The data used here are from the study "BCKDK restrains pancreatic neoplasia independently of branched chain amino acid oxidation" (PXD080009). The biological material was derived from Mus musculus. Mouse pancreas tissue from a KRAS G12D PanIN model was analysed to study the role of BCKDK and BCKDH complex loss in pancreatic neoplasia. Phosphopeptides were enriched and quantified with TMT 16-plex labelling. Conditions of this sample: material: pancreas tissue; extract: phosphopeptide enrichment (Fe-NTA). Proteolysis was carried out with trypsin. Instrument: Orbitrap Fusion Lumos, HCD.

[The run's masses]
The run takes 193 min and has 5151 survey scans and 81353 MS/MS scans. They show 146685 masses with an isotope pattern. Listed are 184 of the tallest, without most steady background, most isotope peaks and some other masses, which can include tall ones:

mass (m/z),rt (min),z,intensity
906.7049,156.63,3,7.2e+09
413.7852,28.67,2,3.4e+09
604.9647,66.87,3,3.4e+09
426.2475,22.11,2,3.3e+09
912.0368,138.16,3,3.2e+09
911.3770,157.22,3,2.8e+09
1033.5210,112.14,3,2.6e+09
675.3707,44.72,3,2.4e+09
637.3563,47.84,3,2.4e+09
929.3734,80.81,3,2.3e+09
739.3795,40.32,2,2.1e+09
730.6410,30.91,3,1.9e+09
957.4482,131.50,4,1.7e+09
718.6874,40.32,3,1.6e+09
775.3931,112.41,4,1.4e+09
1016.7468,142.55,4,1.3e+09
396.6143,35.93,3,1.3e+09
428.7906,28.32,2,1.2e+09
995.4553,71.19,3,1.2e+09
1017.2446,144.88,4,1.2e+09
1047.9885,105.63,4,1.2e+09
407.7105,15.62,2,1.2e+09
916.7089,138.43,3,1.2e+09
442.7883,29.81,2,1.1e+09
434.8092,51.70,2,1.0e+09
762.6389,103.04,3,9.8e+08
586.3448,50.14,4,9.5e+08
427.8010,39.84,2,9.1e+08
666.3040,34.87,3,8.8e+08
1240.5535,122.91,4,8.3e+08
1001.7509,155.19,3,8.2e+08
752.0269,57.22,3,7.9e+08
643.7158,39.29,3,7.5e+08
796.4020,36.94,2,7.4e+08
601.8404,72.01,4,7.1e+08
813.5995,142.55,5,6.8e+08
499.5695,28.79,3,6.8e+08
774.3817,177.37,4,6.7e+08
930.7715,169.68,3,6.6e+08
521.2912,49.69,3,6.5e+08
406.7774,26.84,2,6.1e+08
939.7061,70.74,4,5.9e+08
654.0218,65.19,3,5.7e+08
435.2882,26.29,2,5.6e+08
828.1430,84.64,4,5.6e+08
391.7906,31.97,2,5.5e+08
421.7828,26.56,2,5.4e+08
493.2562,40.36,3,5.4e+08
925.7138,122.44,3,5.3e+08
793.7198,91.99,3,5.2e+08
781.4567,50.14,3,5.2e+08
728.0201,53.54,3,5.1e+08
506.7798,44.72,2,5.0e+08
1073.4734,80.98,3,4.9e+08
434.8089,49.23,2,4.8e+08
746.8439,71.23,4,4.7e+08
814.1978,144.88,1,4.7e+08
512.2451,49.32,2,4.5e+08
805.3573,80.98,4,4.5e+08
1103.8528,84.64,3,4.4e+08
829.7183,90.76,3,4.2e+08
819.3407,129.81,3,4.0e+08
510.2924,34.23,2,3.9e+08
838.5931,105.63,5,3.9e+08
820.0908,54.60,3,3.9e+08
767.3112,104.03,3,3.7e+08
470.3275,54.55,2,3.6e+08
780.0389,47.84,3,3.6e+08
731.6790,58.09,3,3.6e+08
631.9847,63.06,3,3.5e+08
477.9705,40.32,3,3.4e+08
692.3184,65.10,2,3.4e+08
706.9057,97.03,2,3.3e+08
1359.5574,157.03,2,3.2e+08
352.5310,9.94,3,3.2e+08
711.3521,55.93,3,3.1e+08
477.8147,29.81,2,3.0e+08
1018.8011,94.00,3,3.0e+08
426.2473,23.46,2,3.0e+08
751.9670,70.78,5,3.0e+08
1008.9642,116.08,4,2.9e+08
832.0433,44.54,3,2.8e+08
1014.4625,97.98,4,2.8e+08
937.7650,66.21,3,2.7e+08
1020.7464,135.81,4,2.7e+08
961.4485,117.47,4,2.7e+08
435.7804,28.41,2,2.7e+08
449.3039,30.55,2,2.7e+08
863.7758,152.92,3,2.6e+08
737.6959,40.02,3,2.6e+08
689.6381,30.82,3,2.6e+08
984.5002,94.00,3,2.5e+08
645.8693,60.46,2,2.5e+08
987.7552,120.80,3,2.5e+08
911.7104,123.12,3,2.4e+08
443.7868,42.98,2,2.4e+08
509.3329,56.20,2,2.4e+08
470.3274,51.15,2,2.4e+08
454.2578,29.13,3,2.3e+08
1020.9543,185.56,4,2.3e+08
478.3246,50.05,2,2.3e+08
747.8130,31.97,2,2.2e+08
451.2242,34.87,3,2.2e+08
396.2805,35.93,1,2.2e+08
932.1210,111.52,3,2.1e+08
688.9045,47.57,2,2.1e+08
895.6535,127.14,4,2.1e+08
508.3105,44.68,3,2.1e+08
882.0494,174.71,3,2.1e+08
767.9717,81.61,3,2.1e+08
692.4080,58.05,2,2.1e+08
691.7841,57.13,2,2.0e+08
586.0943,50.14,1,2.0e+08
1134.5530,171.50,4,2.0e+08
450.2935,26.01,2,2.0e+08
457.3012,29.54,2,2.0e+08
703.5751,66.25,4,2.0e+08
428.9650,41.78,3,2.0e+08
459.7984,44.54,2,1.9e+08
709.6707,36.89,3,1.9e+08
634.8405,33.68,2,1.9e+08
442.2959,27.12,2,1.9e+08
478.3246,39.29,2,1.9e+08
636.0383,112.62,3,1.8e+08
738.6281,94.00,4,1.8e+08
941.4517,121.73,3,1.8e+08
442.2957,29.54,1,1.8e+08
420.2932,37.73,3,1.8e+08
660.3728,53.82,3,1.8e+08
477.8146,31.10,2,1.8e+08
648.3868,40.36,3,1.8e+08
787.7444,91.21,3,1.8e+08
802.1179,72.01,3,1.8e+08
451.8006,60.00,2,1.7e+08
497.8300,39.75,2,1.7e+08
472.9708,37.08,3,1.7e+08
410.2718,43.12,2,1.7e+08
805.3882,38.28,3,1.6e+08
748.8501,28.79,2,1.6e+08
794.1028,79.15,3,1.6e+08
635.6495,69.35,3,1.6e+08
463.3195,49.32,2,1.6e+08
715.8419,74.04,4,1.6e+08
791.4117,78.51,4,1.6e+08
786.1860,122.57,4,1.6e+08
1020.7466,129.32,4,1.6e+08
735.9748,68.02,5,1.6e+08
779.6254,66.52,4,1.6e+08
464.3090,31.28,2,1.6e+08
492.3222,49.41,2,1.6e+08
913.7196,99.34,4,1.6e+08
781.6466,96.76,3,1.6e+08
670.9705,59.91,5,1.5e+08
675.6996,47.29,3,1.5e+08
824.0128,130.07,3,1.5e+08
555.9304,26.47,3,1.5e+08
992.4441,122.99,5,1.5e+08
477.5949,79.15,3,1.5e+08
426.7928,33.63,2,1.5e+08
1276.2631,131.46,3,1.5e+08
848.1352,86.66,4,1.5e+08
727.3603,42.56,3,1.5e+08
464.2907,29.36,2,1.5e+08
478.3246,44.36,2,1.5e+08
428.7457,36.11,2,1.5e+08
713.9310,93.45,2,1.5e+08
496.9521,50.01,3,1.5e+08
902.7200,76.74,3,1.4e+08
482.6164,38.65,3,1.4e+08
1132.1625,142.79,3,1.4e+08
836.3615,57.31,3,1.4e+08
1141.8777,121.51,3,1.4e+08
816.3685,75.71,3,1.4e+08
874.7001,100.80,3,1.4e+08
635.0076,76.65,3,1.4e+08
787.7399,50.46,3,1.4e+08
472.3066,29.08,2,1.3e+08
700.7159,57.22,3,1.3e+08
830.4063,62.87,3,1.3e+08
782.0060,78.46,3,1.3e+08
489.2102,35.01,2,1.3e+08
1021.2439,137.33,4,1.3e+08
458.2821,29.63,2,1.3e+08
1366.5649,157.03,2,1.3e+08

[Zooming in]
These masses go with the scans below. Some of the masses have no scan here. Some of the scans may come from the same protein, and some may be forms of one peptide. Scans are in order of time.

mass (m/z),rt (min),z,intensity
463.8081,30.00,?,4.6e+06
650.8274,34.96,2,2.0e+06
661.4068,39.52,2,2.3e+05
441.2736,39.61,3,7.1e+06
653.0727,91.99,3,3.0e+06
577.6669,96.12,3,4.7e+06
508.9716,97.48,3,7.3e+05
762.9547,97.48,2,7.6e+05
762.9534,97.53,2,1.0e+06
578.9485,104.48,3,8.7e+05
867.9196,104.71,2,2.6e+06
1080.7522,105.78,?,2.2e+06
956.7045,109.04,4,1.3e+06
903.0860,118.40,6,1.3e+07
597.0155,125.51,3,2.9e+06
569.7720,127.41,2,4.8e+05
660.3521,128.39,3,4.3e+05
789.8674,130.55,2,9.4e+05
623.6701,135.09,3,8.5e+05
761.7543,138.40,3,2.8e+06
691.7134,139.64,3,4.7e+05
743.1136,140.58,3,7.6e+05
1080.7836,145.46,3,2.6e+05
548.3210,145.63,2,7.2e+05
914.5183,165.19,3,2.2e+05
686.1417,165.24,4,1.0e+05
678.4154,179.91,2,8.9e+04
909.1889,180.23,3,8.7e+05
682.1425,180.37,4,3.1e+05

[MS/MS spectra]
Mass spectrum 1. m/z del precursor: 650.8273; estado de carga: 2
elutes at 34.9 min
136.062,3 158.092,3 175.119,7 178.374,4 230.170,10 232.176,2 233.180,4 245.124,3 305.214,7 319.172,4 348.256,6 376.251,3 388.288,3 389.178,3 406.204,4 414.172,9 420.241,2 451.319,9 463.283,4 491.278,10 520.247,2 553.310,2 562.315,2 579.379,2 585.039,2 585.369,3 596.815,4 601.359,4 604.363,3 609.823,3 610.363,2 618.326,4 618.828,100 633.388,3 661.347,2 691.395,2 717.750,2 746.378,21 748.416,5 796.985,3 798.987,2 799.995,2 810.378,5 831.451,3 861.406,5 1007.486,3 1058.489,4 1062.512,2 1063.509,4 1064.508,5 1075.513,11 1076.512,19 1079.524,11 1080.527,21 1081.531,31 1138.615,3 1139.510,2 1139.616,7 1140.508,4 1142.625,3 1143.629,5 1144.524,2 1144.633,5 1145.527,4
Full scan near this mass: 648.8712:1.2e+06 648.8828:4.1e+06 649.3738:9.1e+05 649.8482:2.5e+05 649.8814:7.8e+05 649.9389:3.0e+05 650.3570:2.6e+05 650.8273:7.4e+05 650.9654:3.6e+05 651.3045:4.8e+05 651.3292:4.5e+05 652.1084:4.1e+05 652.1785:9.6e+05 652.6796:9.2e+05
Interpreted peaks:
ion	m/z
y1-17	158.09
y1	175.12
y2-17	245.12
intact tag	305.21
y3	319.17
a1	348.26
b1	376.25
y4-17	389.18
y4	406.20
a2	463.28
b2	491.28
b3	604.36
prec-64(2+)	618.83
b4	691.40
y8-64	746.38
b5	748.42
y8	810.38
b6-64	831.45
y9-64	861.41
Likeliest peptide: [TMTpro]-ADLSGM[Oxidation]SGSR
Probability: 90%

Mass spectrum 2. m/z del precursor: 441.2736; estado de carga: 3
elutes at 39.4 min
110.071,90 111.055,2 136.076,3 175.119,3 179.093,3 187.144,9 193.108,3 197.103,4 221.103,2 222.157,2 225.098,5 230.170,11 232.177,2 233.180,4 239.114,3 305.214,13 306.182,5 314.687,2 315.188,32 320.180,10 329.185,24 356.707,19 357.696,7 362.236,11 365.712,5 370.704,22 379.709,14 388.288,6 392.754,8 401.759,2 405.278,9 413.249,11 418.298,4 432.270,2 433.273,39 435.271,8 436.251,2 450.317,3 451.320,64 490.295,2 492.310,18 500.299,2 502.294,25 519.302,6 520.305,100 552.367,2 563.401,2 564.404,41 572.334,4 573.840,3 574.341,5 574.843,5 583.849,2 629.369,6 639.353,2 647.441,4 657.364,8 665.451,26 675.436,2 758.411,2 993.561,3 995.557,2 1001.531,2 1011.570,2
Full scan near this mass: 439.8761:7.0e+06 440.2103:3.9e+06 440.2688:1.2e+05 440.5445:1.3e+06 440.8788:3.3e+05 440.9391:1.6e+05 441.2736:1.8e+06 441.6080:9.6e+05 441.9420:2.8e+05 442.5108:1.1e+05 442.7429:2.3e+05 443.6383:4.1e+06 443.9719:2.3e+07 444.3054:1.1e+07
Interpreted peaks:
ion	m/z
H immonium	110.07
int(SH-28)	197.10
int(HT-18)	221.10
int(SH)	225.10
int(HT)	239.11
intact tag	305.21
b4-18(2+)	320.18
b4(2+)	329.19
b1	362.24
b5-18(2+)	370.70
b5(2+)	379.71
y4-18(2+)	392.75
y4(2+)	401.76
a2	405.28
b2	433.27
prec-18(3+)	435.27
b6(2+)	436.25
y1	451.32
a3	492.31
b3-18	502.29
b3	520.31
y2	564.40
a4	629.37
b4-18	639.35
y3-18	647.44
b4	657.36
y3	665.45
b5	758.41
Likeliest peptide: [TMTpro]-GASHTLK[TMTpro]
Probability: 98%

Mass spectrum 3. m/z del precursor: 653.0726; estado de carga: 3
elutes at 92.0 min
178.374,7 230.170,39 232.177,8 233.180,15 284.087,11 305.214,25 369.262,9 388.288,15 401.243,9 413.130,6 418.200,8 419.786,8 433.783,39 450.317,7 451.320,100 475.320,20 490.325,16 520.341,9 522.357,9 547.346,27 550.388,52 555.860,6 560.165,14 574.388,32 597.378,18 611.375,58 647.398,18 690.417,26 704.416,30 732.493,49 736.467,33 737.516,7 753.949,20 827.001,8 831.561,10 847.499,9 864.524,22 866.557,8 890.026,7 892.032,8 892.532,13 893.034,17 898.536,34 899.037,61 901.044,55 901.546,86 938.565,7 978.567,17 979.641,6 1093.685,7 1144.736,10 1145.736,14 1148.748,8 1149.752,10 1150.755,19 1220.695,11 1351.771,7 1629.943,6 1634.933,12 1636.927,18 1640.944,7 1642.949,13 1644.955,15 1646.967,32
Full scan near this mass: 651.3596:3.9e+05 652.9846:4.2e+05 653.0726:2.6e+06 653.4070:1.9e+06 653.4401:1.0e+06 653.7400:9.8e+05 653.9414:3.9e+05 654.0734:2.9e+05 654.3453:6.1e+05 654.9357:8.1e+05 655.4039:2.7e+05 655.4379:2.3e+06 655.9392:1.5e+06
Interpreted peaks:
ion	m/z
intact tag	305.21
b1(2+)	369.26
b2(2+)	433.78
y1	451.32
b3(2+)	490.33
b4(2+)	547.35
y2	550.39
b5(2+)	611.38
prec-17(3+)	647.40
b6(2+)	704.42
y3	736.47
b1	737.52
b7(2+)	753.95
y4-17	847.50
y4	864.52
b2	866.56
y5	978.57
b3	979.64
b4	1093.69
y7	1220.70
Likeliest peptide: [TMTpro]-K[TMTpro]EINQWVK[TMTpro]
Probability: 99%

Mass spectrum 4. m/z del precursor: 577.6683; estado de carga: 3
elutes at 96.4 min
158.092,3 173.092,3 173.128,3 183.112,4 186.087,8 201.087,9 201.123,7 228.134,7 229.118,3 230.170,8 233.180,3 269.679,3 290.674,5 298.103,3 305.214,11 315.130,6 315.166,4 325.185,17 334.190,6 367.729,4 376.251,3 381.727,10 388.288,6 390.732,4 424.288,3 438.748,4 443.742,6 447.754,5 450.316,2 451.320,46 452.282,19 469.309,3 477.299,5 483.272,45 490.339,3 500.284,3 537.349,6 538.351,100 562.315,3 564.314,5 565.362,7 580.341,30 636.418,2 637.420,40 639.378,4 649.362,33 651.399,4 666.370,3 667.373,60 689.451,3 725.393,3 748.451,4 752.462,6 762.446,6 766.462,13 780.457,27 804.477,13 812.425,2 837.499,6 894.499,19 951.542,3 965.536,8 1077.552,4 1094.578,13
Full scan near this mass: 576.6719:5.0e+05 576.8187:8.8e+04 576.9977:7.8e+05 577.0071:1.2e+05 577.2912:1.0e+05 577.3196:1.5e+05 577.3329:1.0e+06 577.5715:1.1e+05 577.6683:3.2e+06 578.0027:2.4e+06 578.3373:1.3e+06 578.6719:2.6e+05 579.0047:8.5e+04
Interpreted peaks:
ion	m/z
int(NA-28)	158.09
int(AE-28)	173.09
int(SL-28)	173.13
int(SL-18)	183.11
int(NA)	186.09
int(AE)	201.09
int(SL)	201.12
int(LN)	228.13
int(EV)	229.12
y2(2+)	269.68
intact tag	305.21
int(NAE)	315.13
int(SLN)	315.17
a1	424.29
y1	451.32
b1	452.28
y2	538.35
b2	580.34
y3	637.42
a3	639.38
b3-18	649.36
b3	667.37
y4-18	748.45
a4	752.46
b4-18	762.45
y4	766.46
b4	780.46
y5	837.50
b5	894.50
y6	951.54
b6	965.54
b7-17	1077.55
b7	1094.58
Likeliest peptide: [TMTpro]-FQSLNAEVSK[TMTpro]
Probability: 99%

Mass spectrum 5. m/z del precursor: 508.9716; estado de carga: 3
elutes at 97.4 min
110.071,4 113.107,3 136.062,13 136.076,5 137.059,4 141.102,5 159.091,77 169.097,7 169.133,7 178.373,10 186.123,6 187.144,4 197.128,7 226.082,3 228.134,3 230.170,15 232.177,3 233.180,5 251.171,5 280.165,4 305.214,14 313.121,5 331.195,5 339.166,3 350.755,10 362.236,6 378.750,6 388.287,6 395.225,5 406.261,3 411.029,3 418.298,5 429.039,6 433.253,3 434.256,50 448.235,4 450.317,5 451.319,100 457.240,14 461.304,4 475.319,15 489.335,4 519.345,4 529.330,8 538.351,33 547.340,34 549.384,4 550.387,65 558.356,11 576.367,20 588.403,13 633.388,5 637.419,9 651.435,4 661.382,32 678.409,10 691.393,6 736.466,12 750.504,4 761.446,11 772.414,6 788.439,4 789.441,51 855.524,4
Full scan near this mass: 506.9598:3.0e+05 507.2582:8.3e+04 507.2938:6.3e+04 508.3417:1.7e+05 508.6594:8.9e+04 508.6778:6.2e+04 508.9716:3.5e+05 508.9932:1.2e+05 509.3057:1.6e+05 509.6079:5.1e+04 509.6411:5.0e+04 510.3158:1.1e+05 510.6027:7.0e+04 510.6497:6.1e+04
Against scan 3, this peptide measures about 432.30 Da lighter. The peaks in common include that scan's y1, y2 and y3. Shifted by that mass: that scan's b2 to 434.26 (b1 here), b3 to 547.34 (b2 here), b4 to 661.38 (b3 here).
Interpreted peaks:
ion	m/z
W immonium	159.09
int(IN)	228.13
intact tag	305.21
a1	406.26
b1	434.26
y1	451.32
a2	519.35
b2-18	529.33
b2	547.34
y2	550.39
a3	633.39
b3	661.38
y3	736.47
a4	761.45
b4-17	772.41
b4	789.44
Likeliest peptide: [TMTpro]-EINQWVK[TMTpro]
Probability: 99%

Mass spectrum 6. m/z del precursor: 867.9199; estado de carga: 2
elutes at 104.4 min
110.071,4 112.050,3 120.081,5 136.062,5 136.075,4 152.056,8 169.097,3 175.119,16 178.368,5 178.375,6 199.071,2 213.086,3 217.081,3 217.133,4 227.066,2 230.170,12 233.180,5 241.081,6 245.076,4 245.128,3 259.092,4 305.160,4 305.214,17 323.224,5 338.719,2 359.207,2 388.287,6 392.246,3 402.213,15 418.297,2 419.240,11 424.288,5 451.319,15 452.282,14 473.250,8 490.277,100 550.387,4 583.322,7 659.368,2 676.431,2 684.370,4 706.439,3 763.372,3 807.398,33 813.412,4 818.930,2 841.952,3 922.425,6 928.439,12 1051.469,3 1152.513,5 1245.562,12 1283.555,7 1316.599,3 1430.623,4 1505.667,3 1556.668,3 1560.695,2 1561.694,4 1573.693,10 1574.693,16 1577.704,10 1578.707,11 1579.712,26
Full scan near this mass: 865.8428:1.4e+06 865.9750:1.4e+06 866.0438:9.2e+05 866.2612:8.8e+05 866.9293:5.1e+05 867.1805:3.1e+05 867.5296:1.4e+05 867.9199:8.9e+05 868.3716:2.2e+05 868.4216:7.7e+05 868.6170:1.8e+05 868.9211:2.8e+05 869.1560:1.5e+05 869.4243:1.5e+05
Interpreted peaks:
ion	m/z
F immonium	120.08
int(AP)	169.10
y1	175.12
int(DT-18)	199.07
int(DT)	217.08
int(PF-28)	217.13
int(ED-18)	227.07
int(ED)	245.08
int(PF)	245.13
y2-17	305.16
intact tag	305.21
y3-17	402.21
y3	419.24
a1	424.29
b1	452.28
y4-17	473.25
y4	490.28
b2	583.32
b3	684.37
y7	807.40
b4	813.41
y8	922.43
b5	928.44
y9	1051.47
y10	1152.51
b8	1245.56
y11	1283.56
b9	1316.60
Likeliest peptide: [TMTpro]-FMTEDTTDAPFR
Probability: 99%

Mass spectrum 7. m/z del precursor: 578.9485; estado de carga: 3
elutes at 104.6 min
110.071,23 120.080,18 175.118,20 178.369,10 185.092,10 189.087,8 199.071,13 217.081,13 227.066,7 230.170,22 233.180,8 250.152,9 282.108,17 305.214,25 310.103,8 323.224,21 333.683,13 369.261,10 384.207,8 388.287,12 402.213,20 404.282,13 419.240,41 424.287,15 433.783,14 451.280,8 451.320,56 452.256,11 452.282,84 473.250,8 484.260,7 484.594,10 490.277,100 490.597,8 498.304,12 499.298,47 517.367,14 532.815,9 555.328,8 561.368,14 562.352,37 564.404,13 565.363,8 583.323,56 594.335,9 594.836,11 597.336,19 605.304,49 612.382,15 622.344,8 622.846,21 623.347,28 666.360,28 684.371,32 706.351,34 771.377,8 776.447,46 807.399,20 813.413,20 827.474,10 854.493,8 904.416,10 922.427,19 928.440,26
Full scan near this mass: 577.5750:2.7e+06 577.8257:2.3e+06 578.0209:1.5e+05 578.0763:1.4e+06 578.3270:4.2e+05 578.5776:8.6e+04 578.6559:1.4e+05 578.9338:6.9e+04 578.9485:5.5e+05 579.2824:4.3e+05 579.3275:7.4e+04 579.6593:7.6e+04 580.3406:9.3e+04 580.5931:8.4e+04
Same neutral mass as scan 6, at another charge and at about the same time. Shared peaks include that scan's b3, b4, b5, y1, y3, y4, y7 and y8.
Interpreted peaks:
ion	m/z
F immonium	120.08
y1	175.12
int(DT-28)	189.09
int(DT-18)	199.07
int(DT)	217.08
intact tag	305.21
y3-17	402.21
y3	419.24
a1	424.29
b1	452.28
y4-17	473.25
y4	490.28
a2	555.33
b2	583.32
y5	605.30
b3-18	666.36
b3	684.37
y6	706.35
y7	807.40
b4	813.41
y8-18	904.42
y8	922.43
b5	928.44
Likeliest peptide: [TMTpro]-FMTEDTTDAPFR
Probability: 99%

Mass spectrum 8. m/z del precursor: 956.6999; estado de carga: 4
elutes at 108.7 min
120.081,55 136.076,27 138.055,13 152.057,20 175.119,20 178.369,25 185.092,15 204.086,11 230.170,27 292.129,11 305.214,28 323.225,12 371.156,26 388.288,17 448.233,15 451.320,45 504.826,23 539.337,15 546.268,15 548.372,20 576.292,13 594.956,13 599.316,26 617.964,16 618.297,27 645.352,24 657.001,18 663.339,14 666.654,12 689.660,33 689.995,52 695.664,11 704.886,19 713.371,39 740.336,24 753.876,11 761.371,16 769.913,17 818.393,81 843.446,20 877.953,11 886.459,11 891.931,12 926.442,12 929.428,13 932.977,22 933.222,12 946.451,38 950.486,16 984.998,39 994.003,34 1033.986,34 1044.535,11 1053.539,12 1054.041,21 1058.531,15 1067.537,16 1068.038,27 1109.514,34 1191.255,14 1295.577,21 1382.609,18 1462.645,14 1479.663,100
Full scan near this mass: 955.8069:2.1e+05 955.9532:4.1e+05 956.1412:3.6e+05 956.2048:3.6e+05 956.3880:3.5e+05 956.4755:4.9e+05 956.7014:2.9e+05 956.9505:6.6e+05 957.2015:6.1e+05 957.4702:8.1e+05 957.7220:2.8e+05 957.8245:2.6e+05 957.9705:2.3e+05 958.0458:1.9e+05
Interpreted peaks:
ion	m/z
F immonium	120.08
Y immonium	136.08
y1	175.12
int(PS)	185.09
int(YQ)	292.13
intact tag	305.21
int(PSGE)	371.16
y3	448.23
b3(2+)	504.83
b4-98(2+)	539.34
y4	576.29
b9(3+)	594.96
b12(3+)	666.65
b13(3+)	695.66
b7-98(2+)	704.89
y13(2+)	740.34
b7(2+)	753.88
y6	761.37
y7	818.39
b10-98(2+)	886.46
b9(2+)	891.93
b10-18(2+)	926.44
y8-17	929.43
y8	946.45
b12-98(2+)	950.49
b13-98(2+)	994.00
b13-18(2+)	1033.99
b14-98(2+)	1067.54
b14-98(2+)+i	1068.04
y9	1109.51
y11	1295.58
y12	1382.61
y13-17	1462.65
y13	1479.66
Likeliest peptide: [TMTpro]-RK[TMTpro]DS[Phospho]SEDEFSAGSFLPSGEYQGGQQC[Carbamidomethyl]LR
Probability: 85%
Not ruled out: [TMTpro]-RK[TMTpro]DSS[Phospho]EDEFSAGSFLPSGEYQGGQQC[Carbamidomethyl]LR (10%)
The doubt is over which residue is modified.

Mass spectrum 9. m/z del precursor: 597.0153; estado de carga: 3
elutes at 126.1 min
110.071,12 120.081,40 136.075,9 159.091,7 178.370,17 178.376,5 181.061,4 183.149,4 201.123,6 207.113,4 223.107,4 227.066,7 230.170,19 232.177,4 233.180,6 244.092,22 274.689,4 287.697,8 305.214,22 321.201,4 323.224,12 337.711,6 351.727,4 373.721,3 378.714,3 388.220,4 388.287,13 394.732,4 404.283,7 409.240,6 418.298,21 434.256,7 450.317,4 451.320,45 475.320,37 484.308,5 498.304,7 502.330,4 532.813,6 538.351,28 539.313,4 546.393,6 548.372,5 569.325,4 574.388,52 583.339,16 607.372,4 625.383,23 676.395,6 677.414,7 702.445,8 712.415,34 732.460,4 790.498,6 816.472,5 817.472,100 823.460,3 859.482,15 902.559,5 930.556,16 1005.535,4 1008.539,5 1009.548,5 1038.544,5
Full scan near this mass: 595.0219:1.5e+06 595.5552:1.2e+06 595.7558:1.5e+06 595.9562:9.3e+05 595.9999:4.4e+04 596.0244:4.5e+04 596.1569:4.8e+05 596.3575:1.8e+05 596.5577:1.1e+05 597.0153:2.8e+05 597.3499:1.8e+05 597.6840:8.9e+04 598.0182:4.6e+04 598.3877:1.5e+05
Interpreted peaks:
ion	m/z
F immonium	120.08
int(QD)	244.09
intact tag	305.21
b1	418.30
y1	451.32
b2	475.32
y2	538.35
a3	546.39
b3	574.39
y3-18	607.37
y3	625.38
b4	702.45
y4	712.42
b5	817.47
y5	859.48
a6	902.56
b6	930.56
Likeliest peptide: [TMTpro]-LGVQDLFSSSK[TMTpro]
Probability: 99%

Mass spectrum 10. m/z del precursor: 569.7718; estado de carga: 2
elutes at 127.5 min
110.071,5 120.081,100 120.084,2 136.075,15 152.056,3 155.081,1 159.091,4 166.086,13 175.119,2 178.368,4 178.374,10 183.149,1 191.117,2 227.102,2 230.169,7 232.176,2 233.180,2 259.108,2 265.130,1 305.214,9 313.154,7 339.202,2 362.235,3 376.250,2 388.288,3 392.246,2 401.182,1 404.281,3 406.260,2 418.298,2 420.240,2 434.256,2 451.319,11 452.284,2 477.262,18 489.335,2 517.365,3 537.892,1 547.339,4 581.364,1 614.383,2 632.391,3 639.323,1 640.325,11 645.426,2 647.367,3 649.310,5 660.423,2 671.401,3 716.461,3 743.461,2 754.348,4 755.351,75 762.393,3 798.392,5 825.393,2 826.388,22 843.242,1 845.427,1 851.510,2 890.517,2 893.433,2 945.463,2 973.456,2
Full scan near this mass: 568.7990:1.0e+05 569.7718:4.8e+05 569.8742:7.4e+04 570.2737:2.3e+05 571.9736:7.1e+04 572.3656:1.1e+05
Interpreted peaks:
ion	m/z
F immonium	120.08
Y immonium	136.08
y1	166.09
intact tag	305.21
y2	313.15
b1	362.24
b2	477.26
b3	640.33
b4	755.35
a5	798.39
b5	826.39
a6	945.46
b6	973.46
Likeliest peptide: [TMTpro]-GDYDAFF
Probability: 95%

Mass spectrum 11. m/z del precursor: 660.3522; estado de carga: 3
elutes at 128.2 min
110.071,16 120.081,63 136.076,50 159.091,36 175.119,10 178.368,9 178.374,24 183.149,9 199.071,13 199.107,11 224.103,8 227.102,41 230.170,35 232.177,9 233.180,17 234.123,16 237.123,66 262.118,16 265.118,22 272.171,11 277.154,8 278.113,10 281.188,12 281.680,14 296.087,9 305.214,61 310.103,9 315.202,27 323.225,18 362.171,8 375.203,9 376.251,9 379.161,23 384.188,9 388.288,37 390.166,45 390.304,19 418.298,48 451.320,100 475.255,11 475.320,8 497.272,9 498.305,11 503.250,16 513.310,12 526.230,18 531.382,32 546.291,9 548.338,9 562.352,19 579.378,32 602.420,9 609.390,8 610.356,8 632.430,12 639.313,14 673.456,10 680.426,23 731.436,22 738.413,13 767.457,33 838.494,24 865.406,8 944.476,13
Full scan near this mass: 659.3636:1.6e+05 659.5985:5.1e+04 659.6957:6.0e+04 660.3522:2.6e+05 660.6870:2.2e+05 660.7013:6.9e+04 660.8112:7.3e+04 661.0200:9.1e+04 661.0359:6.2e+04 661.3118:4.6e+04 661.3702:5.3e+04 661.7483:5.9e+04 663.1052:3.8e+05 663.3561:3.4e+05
Interpreted peaks:
ion	m/z
F immonium	120.08
Y immonium	136.08
a2	237.12
b2	265.12
y2-17(2+)	281.68
intact tag	305.21
int(NFL)	375.20
b3	379.16
int(PEY)	390.17
y1	451.32
int(LPEY)	503.25
b4	526.23
y2-17	562.35
y2	579.38
b5	639.31
y3	680.43
y4	767.46
y5	838.49
b7	865.41
Likeliest peptide: TYNFLPEYLASTQK[TMTpro]
Probability: 99%

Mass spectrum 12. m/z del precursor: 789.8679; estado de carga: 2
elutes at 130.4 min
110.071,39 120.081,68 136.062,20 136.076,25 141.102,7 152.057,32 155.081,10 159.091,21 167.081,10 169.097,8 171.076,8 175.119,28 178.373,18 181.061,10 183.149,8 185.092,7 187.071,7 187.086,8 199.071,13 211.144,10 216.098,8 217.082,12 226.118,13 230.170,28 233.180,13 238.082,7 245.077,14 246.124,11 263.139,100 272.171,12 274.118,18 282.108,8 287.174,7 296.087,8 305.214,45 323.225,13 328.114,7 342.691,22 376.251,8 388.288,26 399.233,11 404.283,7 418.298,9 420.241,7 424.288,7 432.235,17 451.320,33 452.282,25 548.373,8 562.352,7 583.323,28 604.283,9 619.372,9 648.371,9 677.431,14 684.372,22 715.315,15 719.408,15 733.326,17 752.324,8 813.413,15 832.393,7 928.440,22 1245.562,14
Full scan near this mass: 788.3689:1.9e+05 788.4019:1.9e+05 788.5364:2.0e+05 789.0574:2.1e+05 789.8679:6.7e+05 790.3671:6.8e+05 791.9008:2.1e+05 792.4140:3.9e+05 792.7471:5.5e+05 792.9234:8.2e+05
Compared with scan 7, the neutral mass is about 156.10 Da lighter. The peaks in common include scan 7's b1, b2, b3, b4 and b5. Shifted by that mass: scan 7's y3 to 263.14 (y2 here).
Interpreted peaks:
ion	m/z
F immonium	120.08
y2	263.14
intact tag	305.21
a1	424.29
b1	452.28
b2	583.32
b3	684.37
b4	813.41
b5	928.44
b8	1245.56
Likeliest peptide: [TMTpro]-FMTEDTTDAPF
Probability: 99%

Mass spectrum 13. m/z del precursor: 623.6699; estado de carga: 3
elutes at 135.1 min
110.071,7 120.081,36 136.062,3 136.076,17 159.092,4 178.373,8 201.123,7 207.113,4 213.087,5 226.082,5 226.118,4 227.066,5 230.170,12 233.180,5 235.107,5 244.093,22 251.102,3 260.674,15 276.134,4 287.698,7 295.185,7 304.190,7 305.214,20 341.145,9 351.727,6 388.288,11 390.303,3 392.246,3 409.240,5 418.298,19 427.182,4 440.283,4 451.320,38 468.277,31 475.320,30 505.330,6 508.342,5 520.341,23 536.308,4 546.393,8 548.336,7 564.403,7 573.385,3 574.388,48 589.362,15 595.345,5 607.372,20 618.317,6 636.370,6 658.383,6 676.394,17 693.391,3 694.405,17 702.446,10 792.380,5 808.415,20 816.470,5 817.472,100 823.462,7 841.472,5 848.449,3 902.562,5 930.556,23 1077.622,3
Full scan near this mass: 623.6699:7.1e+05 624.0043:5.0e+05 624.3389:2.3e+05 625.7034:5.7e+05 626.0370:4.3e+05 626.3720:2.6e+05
Compared with scan 9, the neutral mass is about 79.96 Da heavier. Shared peaks include that scan's b1, b2, b3, b4, b5, b6 and y1. Shifted by that mass: scan 9's y2 to 618.32, y4 to 792.38.
Interpreted peaks:
ion	m/z
F immonium	120.08
int(FS-28)	207.11
int(FS)	235.11
int(QD)	244.09
y2-98(2+)	260.67
y3-98(2+)	304.19
intact tag	305.21
a1	390.30
b1	418.30
y1	451.32
b2	475.32
y2-98	520.34
a3	546.39
b3	574.39
y3-98	607.37
y2	618.32
y4-98	694.41
b4	702.45
y4	792.38
b5	817.47
y5-98	841.47
a6	902.56
b6	930.56
b7	1077.62
Likeliest peptide: [TMTpro]-LGVQDLFSSS[Phospho]K[TMTpro]
Probability: 99%

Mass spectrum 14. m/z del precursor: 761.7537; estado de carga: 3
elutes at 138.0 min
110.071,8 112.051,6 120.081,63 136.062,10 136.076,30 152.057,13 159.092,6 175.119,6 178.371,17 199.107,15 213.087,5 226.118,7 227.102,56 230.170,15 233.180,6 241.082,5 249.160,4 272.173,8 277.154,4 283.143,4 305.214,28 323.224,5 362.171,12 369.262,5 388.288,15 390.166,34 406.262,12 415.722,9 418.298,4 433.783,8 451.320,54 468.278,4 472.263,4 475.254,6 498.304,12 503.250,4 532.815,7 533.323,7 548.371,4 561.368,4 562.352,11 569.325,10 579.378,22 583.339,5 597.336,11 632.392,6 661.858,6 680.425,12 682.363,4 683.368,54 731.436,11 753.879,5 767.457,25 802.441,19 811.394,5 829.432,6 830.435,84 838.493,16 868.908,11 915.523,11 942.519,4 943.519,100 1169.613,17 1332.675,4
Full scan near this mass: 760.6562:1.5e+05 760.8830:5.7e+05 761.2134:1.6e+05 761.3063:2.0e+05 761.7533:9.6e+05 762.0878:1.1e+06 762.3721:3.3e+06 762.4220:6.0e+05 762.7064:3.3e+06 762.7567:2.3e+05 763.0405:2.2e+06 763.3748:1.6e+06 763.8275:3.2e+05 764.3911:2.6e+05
Relative to scan 11, this peptide measures about 304.20 Da heavier. The peaks in common include scan 11's y1, y2, y3, y4 and y5. Shifted by that mass: scan 11's b2 to 569.33, b3 to 683.37, b4 to 830.44, b5 to 943.52, b7 to 1169.61.
Interpreted peaks:
ion	m/z
F immonium	120.08
Y immonium	136.08
int(PE-28)	199.11
int(PE)	227.10
int(YL-28)	249.16
int(YL)	277.15
intact tag	305.21
int(PEY)	390.17
b1	406.26
y1	451.32
int(LPEY)	503.25
y2-18	561.37
y2-17	562.35
b2	569.33
y2	579.38
y3	680.43
b3	683.37
y4	767.46
a4	802.44
b4	830.44
y5	838.49
a5	915.52
b5	943.52
b7	1169.61
b8	1332.68
Likeliest peptide: [TMTpro]-TYNFLPEYLASTQK[TMTpro]
Probability: 99%

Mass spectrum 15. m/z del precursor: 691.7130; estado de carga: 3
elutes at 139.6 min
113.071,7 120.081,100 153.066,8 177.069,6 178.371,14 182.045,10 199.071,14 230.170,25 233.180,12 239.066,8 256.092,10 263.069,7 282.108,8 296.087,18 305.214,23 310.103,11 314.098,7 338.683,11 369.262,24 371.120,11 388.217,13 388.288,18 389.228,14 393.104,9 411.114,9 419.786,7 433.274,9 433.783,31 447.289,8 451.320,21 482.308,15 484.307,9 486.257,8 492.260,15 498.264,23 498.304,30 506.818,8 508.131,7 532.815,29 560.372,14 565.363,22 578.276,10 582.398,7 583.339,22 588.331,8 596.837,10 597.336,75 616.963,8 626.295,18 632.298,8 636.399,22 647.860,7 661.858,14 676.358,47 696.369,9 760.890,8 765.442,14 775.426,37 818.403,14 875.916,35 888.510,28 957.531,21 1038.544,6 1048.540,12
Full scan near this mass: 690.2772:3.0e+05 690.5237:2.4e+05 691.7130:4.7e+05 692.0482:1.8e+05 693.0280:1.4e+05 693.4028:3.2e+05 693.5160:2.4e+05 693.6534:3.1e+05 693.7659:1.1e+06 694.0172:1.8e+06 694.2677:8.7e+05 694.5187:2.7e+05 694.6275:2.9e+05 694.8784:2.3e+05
Interpreted peaks:
ion	m/z
F immonium	120.08
intact tag	305.21
b1	433.27
y1	451.32
y2	565.36
y3	636.40
b3	676.36
y4	765.44
b4	775.43
b5	888.51
b6	1048.54
Likeliest peptide: [TMTpro]-QQDVLC[Carbamidomethyl]FLEANK[TMTpro]
Probability: 99%

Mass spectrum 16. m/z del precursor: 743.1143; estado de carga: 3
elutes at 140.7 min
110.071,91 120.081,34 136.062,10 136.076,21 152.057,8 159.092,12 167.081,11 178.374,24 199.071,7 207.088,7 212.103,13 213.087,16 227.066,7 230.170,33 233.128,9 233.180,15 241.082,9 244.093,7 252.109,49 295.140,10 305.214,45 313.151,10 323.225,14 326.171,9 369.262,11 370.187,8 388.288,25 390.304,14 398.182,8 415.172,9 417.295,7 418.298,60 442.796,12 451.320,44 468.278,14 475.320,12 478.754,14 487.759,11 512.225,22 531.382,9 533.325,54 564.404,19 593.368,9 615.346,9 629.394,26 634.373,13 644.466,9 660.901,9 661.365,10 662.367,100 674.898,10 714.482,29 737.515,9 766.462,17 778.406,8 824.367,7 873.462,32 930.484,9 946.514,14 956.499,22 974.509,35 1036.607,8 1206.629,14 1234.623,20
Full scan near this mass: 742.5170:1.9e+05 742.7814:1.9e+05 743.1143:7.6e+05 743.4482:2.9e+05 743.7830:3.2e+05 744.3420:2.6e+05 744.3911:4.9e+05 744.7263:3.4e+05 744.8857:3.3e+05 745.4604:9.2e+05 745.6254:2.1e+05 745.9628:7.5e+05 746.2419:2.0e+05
Interpreted peaks:
ion	m/z
F immonium	120.08
Y immonium	136.08
intact tag	305.21
b1(2+)	369.26
b2(2+)	442.80
y1	451.32
y2	564.40
b5(2+)	593.37
y8-17(2+)	615.35
b6(2+)	674.90
b1	737.52
y4	766.46
Likeliest peptide: [TMTpro]-K[TMTpro]FPFGYISDLK[TMTpro]
Probability: 99%

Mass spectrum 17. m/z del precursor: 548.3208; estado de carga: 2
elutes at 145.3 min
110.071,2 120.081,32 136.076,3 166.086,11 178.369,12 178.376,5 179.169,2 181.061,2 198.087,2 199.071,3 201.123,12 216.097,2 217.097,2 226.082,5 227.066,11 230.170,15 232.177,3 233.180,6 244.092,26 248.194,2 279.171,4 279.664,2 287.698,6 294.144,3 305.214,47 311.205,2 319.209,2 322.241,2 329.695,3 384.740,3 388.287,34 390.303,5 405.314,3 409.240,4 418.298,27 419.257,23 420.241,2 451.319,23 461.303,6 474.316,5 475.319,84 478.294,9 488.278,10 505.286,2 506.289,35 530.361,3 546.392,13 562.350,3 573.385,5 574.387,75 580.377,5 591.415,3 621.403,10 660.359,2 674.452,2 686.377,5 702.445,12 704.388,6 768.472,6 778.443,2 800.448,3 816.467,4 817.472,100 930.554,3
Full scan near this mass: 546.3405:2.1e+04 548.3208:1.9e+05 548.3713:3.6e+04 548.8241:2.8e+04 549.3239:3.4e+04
Compared with scan 9, the neutral mass is about 693.40 Da lighter. The peaks in common include that scan's b1, b2, b3, b4, b5 and b6. Shifted by that mass: scan 9's y5 to 166.09 (y1 here).
Interpreted peaks:
ion	m/z
F immonium	120.08
y1	166.09
int(QD-28)	216.10
int(QD)	244.09
y2	279.17
intact tag	305.21
a1	390.30
b1	418.30
b2	475.32
a3	546.39
b3	574.39
a4	674.45
b4	702.45
b5-17	800.45
b5	817.47
b6	930.55
Likeliest peptide: [TMTpro]-LGVQDLF
Probability: 98%

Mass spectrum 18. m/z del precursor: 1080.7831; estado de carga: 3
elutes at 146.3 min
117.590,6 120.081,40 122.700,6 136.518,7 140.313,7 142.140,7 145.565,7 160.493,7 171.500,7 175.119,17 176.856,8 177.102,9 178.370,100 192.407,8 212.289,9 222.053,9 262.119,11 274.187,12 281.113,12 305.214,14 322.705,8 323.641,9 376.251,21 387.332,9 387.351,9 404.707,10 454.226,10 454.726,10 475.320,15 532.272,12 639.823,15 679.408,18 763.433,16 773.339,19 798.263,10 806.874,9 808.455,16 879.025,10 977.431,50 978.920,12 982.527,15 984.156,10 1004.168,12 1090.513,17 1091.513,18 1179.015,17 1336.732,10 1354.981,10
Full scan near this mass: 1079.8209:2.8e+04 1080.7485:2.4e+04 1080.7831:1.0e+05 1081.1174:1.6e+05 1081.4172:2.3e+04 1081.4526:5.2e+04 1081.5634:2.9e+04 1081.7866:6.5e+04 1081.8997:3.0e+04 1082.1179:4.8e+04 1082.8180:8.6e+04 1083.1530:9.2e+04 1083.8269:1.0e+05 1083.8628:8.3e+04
Interpreted peaks:
ion	m/z
F immonium	120.08
y1	175.12
int(GFG)	262.12
y2	274.19
intact tag	305.21
b1	376.25
b2	475.32
y4	532.27
b4	679.41
y7-98	773.34
b5	808.46
y9-98	977.43
y10-98	1090.51
y10-98+i	1091.51
Likeliest peptide: [TMTpro]-AVFGES[Phospho]GGGGGSGEDEQFLGFGS[Phospho]DEEVR
Probability: 75%
Not ruled out: [TMTpro]-AVFGESGGGGGS[Phospho]GEDEQFLGFGS[Phospho]DEEVR (10%)
The doubt is over which residue is modified.

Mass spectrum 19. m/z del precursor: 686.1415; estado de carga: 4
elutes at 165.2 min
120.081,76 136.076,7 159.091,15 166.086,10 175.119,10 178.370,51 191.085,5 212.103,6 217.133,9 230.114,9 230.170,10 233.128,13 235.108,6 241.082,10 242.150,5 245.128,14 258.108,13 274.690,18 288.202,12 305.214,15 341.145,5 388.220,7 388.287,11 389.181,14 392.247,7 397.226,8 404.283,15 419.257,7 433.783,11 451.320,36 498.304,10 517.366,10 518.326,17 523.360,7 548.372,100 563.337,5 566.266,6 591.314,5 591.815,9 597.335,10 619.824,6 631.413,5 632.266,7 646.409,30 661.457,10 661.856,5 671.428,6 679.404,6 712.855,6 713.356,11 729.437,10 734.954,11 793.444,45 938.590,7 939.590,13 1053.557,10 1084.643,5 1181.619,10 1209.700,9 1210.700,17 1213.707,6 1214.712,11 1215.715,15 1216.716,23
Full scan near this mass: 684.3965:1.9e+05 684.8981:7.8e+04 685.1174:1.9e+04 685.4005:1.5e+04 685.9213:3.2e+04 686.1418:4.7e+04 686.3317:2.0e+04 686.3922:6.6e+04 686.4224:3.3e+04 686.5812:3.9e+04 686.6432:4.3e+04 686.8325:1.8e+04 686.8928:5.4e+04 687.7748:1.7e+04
Interpreted peaks:
ion	m/z
Y immonium	136.08
y2(2+)	274.69
intact tag	305.21
int(PYQ)	389.18
b1	404.28
y1	451.32
b2	517.37
y2	548.37
int(PYQGGE)	632.27
b3	646.41
y3	661.46
b4	793.44
b6	1053.56
b7	1181.62
Likeliest peptide: [TMTpro]-VLEM[Oxidation]PYQGGELSMVILLPK[TMTpro]
Probability: 99%

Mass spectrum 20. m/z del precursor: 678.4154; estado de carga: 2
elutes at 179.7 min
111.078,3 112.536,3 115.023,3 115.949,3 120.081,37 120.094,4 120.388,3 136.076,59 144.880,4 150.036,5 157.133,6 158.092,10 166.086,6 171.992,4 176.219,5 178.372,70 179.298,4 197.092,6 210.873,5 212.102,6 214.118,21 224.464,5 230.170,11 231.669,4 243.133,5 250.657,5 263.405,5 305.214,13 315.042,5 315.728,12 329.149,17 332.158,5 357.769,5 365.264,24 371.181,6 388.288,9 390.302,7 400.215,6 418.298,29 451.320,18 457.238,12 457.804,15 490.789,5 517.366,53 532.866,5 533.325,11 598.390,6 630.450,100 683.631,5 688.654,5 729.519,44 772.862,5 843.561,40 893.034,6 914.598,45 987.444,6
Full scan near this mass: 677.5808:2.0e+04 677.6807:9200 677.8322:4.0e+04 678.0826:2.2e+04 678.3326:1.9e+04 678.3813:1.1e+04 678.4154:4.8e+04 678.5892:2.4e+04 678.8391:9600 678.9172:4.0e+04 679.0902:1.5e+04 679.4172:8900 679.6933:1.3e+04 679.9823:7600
Interpreted peaks:
ion	m/z
F immonium	120.08
Y immonium	136.08
y1	166.09
int(VN)	214.12
intact tag	305.21
y2	329.15
a1	390.30
b1	418.30
b2	517.37
b3	630.45
b4	729.52
b5	843.56
b6	914.60
Likeliest peptide: [TMTpro]-LVLVNAIYF
Probability: 98%

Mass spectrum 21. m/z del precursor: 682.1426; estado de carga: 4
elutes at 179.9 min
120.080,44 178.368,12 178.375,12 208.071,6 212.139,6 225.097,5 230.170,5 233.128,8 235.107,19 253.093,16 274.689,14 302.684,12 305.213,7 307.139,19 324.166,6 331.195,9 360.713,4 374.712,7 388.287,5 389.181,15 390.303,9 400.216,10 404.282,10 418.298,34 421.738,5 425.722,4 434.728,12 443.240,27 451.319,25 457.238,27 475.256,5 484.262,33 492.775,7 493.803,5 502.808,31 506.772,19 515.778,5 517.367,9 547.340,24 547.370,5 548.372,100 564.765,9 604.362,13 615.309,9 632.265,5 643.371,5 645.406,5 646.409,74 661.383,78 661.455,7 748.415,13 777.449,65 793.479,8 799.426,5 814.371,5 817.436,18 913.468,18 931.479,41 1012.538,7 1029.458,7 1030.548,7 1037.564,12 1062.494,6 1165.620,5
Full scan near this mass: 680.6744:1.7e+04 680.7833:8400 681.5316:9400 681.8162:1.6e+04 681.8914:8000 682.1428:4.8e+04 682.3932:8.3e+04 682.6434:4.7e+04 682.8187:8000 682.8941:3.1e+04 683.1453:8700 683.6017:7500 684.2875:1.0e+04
Relative to scan 19, the neutral mass is about 16.00 Da lighter. Recurring here: that scan's b1, b2, b3, y1, y2, y2(2+) and y3. Shifted by that mass: scan 19's b4 to 777.45, b6 to 1037.56, b7 to 1165.62.
Interpreted peaks:
ion	m/z
y2(2+)	274.69
intact tag	305.21
int(PYQ)	389.18
b1	404.28
y1	451.32
b2	517.37
y2	548.37
int(PYQGGE)	632.27
b3	646.41
y3	661.46
b4	777.45
b6	1037.56
b7	1165.62
Likeliest peptide: [TMTpro]-VLEMPYQGGELSMVILLPK[TMTpro]
Probability: 99%

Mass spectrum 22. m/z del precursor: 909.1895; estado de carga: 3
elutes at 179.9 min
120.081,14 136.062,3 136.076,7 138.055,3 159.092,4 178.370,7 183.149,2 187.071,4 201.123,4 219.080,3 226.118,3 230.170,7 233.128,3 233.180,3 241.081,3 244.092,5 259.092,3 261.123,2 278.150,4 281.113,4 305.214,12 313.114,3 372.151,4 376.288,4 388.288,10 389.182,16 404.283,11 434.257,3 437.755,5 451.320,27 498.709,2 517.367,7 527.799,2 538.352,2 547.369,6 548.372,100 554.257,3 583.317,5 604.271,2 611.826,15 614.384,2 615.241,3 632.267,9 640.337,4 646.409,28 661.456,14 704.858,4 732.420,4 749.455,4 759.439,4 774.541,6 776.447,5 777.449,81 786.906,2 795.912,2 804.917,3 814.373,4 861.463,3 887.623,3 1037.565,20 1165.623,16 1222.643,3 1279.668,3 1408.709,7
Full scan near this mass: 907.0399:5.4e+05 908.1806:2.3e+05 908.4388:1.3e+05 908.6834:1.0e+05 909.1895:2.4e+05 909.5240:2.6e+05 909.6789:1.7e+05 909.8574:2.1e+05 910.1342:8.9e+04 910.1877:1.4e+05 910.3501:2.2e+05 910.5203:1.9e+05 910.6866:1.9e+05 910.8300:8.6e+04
Same neutral mass as scan 21, at another charge and at about the same time. Recurring here: scan 21's b2, b3, b4, b6, b7, y1, y2 and y3.
Interpreted peaks:
ion	m/z
Y immonium	136.08
int(GE)	187.07
int(LS)	201.12
int(SM)	219.08
int(PY-28)	233.13
int(GGE)	244.09
int(PY)	261.12
intact tag	305.21
int(QGGE)	372.15
a1	376.29
int(PYQ)	389.18
b1	404.28
y1	451.32
b2	517.37
y2	548.37
int(PYQGGE)	632.27
b3	646.41
y3	661.46
a4	749.46
b4-18	759.44
y4	774.54
b4	777.45
y5	887.62
b6	1037.57
b7	1165.62
b8	1222.64
b9	1279.67
b10	1408.71
Likeliest peptide: [TMTpro]-VLEMPYQGGELSMVILLPK[TMTpro]
Probability: 99%

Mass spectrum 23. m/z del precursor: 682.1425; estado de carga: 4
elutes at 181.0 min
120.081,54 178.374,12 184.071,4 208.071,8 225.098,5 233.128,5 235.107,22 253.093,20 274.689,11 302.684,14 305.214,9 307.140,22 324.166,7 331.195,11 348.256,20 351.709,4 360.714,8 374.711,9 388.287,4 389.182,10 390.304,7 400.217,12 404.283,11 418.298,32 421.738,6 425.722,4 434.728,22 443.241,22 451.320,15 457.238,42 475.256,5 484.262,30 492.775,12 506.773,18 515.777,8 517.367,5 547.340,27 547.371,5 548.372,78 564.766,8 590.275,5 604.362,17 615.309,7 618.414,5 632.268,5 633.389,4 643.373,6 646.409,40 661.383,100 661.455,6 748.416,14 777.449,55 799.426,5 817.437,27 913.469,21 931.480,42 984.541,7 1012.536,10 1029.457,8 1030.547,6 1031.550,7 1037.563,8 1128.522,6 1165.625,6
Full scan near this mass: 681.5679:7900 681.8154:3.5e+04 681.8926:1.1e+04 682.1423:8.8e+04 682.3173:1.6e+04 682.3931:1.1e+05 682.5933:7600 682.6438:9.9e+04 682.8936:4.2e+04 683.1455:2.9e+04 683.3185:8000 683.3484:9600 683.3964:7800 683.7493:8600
Same precursor as scan 21. The peaks in common include that scan's b3, b4, b6, b7, y1, y2, y2(2+) and y3.
Interpreted peaks:
ion	m/z
y2(2+)	274.69
intact tag	305.21
int(PYQ)	389.18
b1	404.28
y1	451.32
b2	517.37
y2	548.37
a3	618.41
int(PYQGGE)	632.27
b3	646.41
y3	661.46
b4	777.45
b6	1037.56
b7	1165.63
Likeliest peptide: [TMTpro]-VLEMPYQGGELSMVILLPK[TMTpro]
Probability: 99%

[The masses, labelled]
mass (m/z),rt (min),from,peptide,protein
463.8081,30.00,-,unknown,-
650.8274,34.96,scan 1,[TMTpro]-ADLSGM[Oxidation]SGSR,Serpinb1a (or a close relative)
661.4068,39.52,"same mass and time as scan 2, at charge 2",[TMTpro]-GASHTLK[TMTpro],Serpinb1a (or a close relative)
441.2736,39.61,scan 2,[TMTpro]-GASHTLK[TMTpro],Serpinb1a (or a close relative)
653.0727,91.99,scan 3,[TMTpro]-K[TMTpro]EINQWVK[TMTpro],Serpinb1a (or a close relative)
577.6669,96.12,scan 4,[TMTpro]-FQSLNAEVSK[TMTpro],Serpinb1a
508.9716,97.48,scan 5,[TMTpro]-EINQWVK[TMTpro],Serpinb1a (or a close relative)
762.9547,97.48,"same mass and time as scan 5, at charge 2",[TMTpro]-EINQWVK[TMTpro],Serpinb1a (or a close relative)
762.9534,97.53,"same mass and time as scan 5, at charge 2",[TMTpro]-EINQWVK[TMTpro],Serpinb1a (or a close relative)
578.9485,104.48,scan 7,[TMTpro]-FMTEDTTDAPFR,Serpinb1a
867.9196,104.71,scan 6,[TMTpro]-FMTEDTTDAPFR,Serpinb1a
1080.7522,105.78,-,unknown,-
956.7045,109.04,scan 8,[TMTpro]-RK[TMTpro]DS[Phospho]SEDEFSAGSFLPSGEYQGGQQC[Carbamidomethyl]LR (site uncertain),Farp2
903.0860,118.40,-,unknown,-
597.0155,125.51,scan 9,[TMTpro]-LGVQDLFSSSK[TMTpro],Serpinb1a (or a close relative)
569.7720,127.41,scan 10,[TMTpro]-GDYDAFF,Sh3bgrl
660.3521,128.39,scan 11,TYNFLPEYLASTQK[TMTpro],Serpinb1a
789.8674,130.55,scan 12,[TMTpro]-FMTEDTTDAPF,Serpinb1a
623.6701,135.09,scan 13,[TMTpro]-LGVQDLFSSS[Phospho]K[TMTpro],Serpinb1a (or a close relative)
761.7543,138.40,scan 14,[TMTpro]-TYNFLPEYLASTQK[TMTpro],Serpinb1a
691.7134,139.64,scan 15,[TMTpro]-QQDVLC[Carbamidomethyl]FLEANK[TMTpro],Sh3bgrl
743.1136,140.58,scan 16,[TMTpro]-K[TMTpro]FPFGYISDLK[TMTpro],Serpinb1a (or a close relative)
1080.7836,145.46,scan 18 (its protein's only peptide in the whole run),[TMTpro]-AVFGES[Phospho]GGGGGSGEDEQFLGFGS[Phospho]DEEVR (site uncertain),Kmt2a (rests on one peptide)
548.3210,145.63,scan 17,[TMTpro]-LGVQDLF,Serpinb1a (or a close relative)
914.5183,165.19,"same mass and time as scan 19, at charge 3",[TMTpro]-VLEM[Oxidation]PYQGGELSMVILLPK[TMTpro],Serpinb1a
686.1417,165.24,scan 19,[TMTpro]-VLEM[Oxidation]PYQGGELSMVILLPK[TMTpro],Serpinb1a
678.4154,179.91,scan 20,[TMTpro]-LVLVNAIYF,Serpinb1a (or a close relative)
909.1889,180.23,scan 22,[TMTpro]-VLEMPYQGGELSMVILLPK[TMTpro],Serpinb1a
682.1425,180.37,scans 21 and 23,[TMTpro]-VLEMPYQGGELSMVILLPK[TMTpro],Serpinb1a

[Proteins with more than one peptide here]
- Scans 1, 2, 3, 4, 5, 6, 7, 9, 11, 12, 13, 14, 16, 17, 19, 20, 21, 22 and 23: 13 peptides of Leukocyte elastase inhibitor A (Serpinb1a, Q9D154). These scans cover residues 70-79, 81-87, 97-110, 130-137, 159-167, 175-186, 203-213, 216-234 and 291-311 of its 379 residues. 8 of the peptides could also come from a close relative.
- Scans 10 and 15: 2 peptides of Adapter Sh3bgrl (Sh3bgrl, Q9JJU8). These scans cover residues 20-31 and 77-83 of its 114 residues.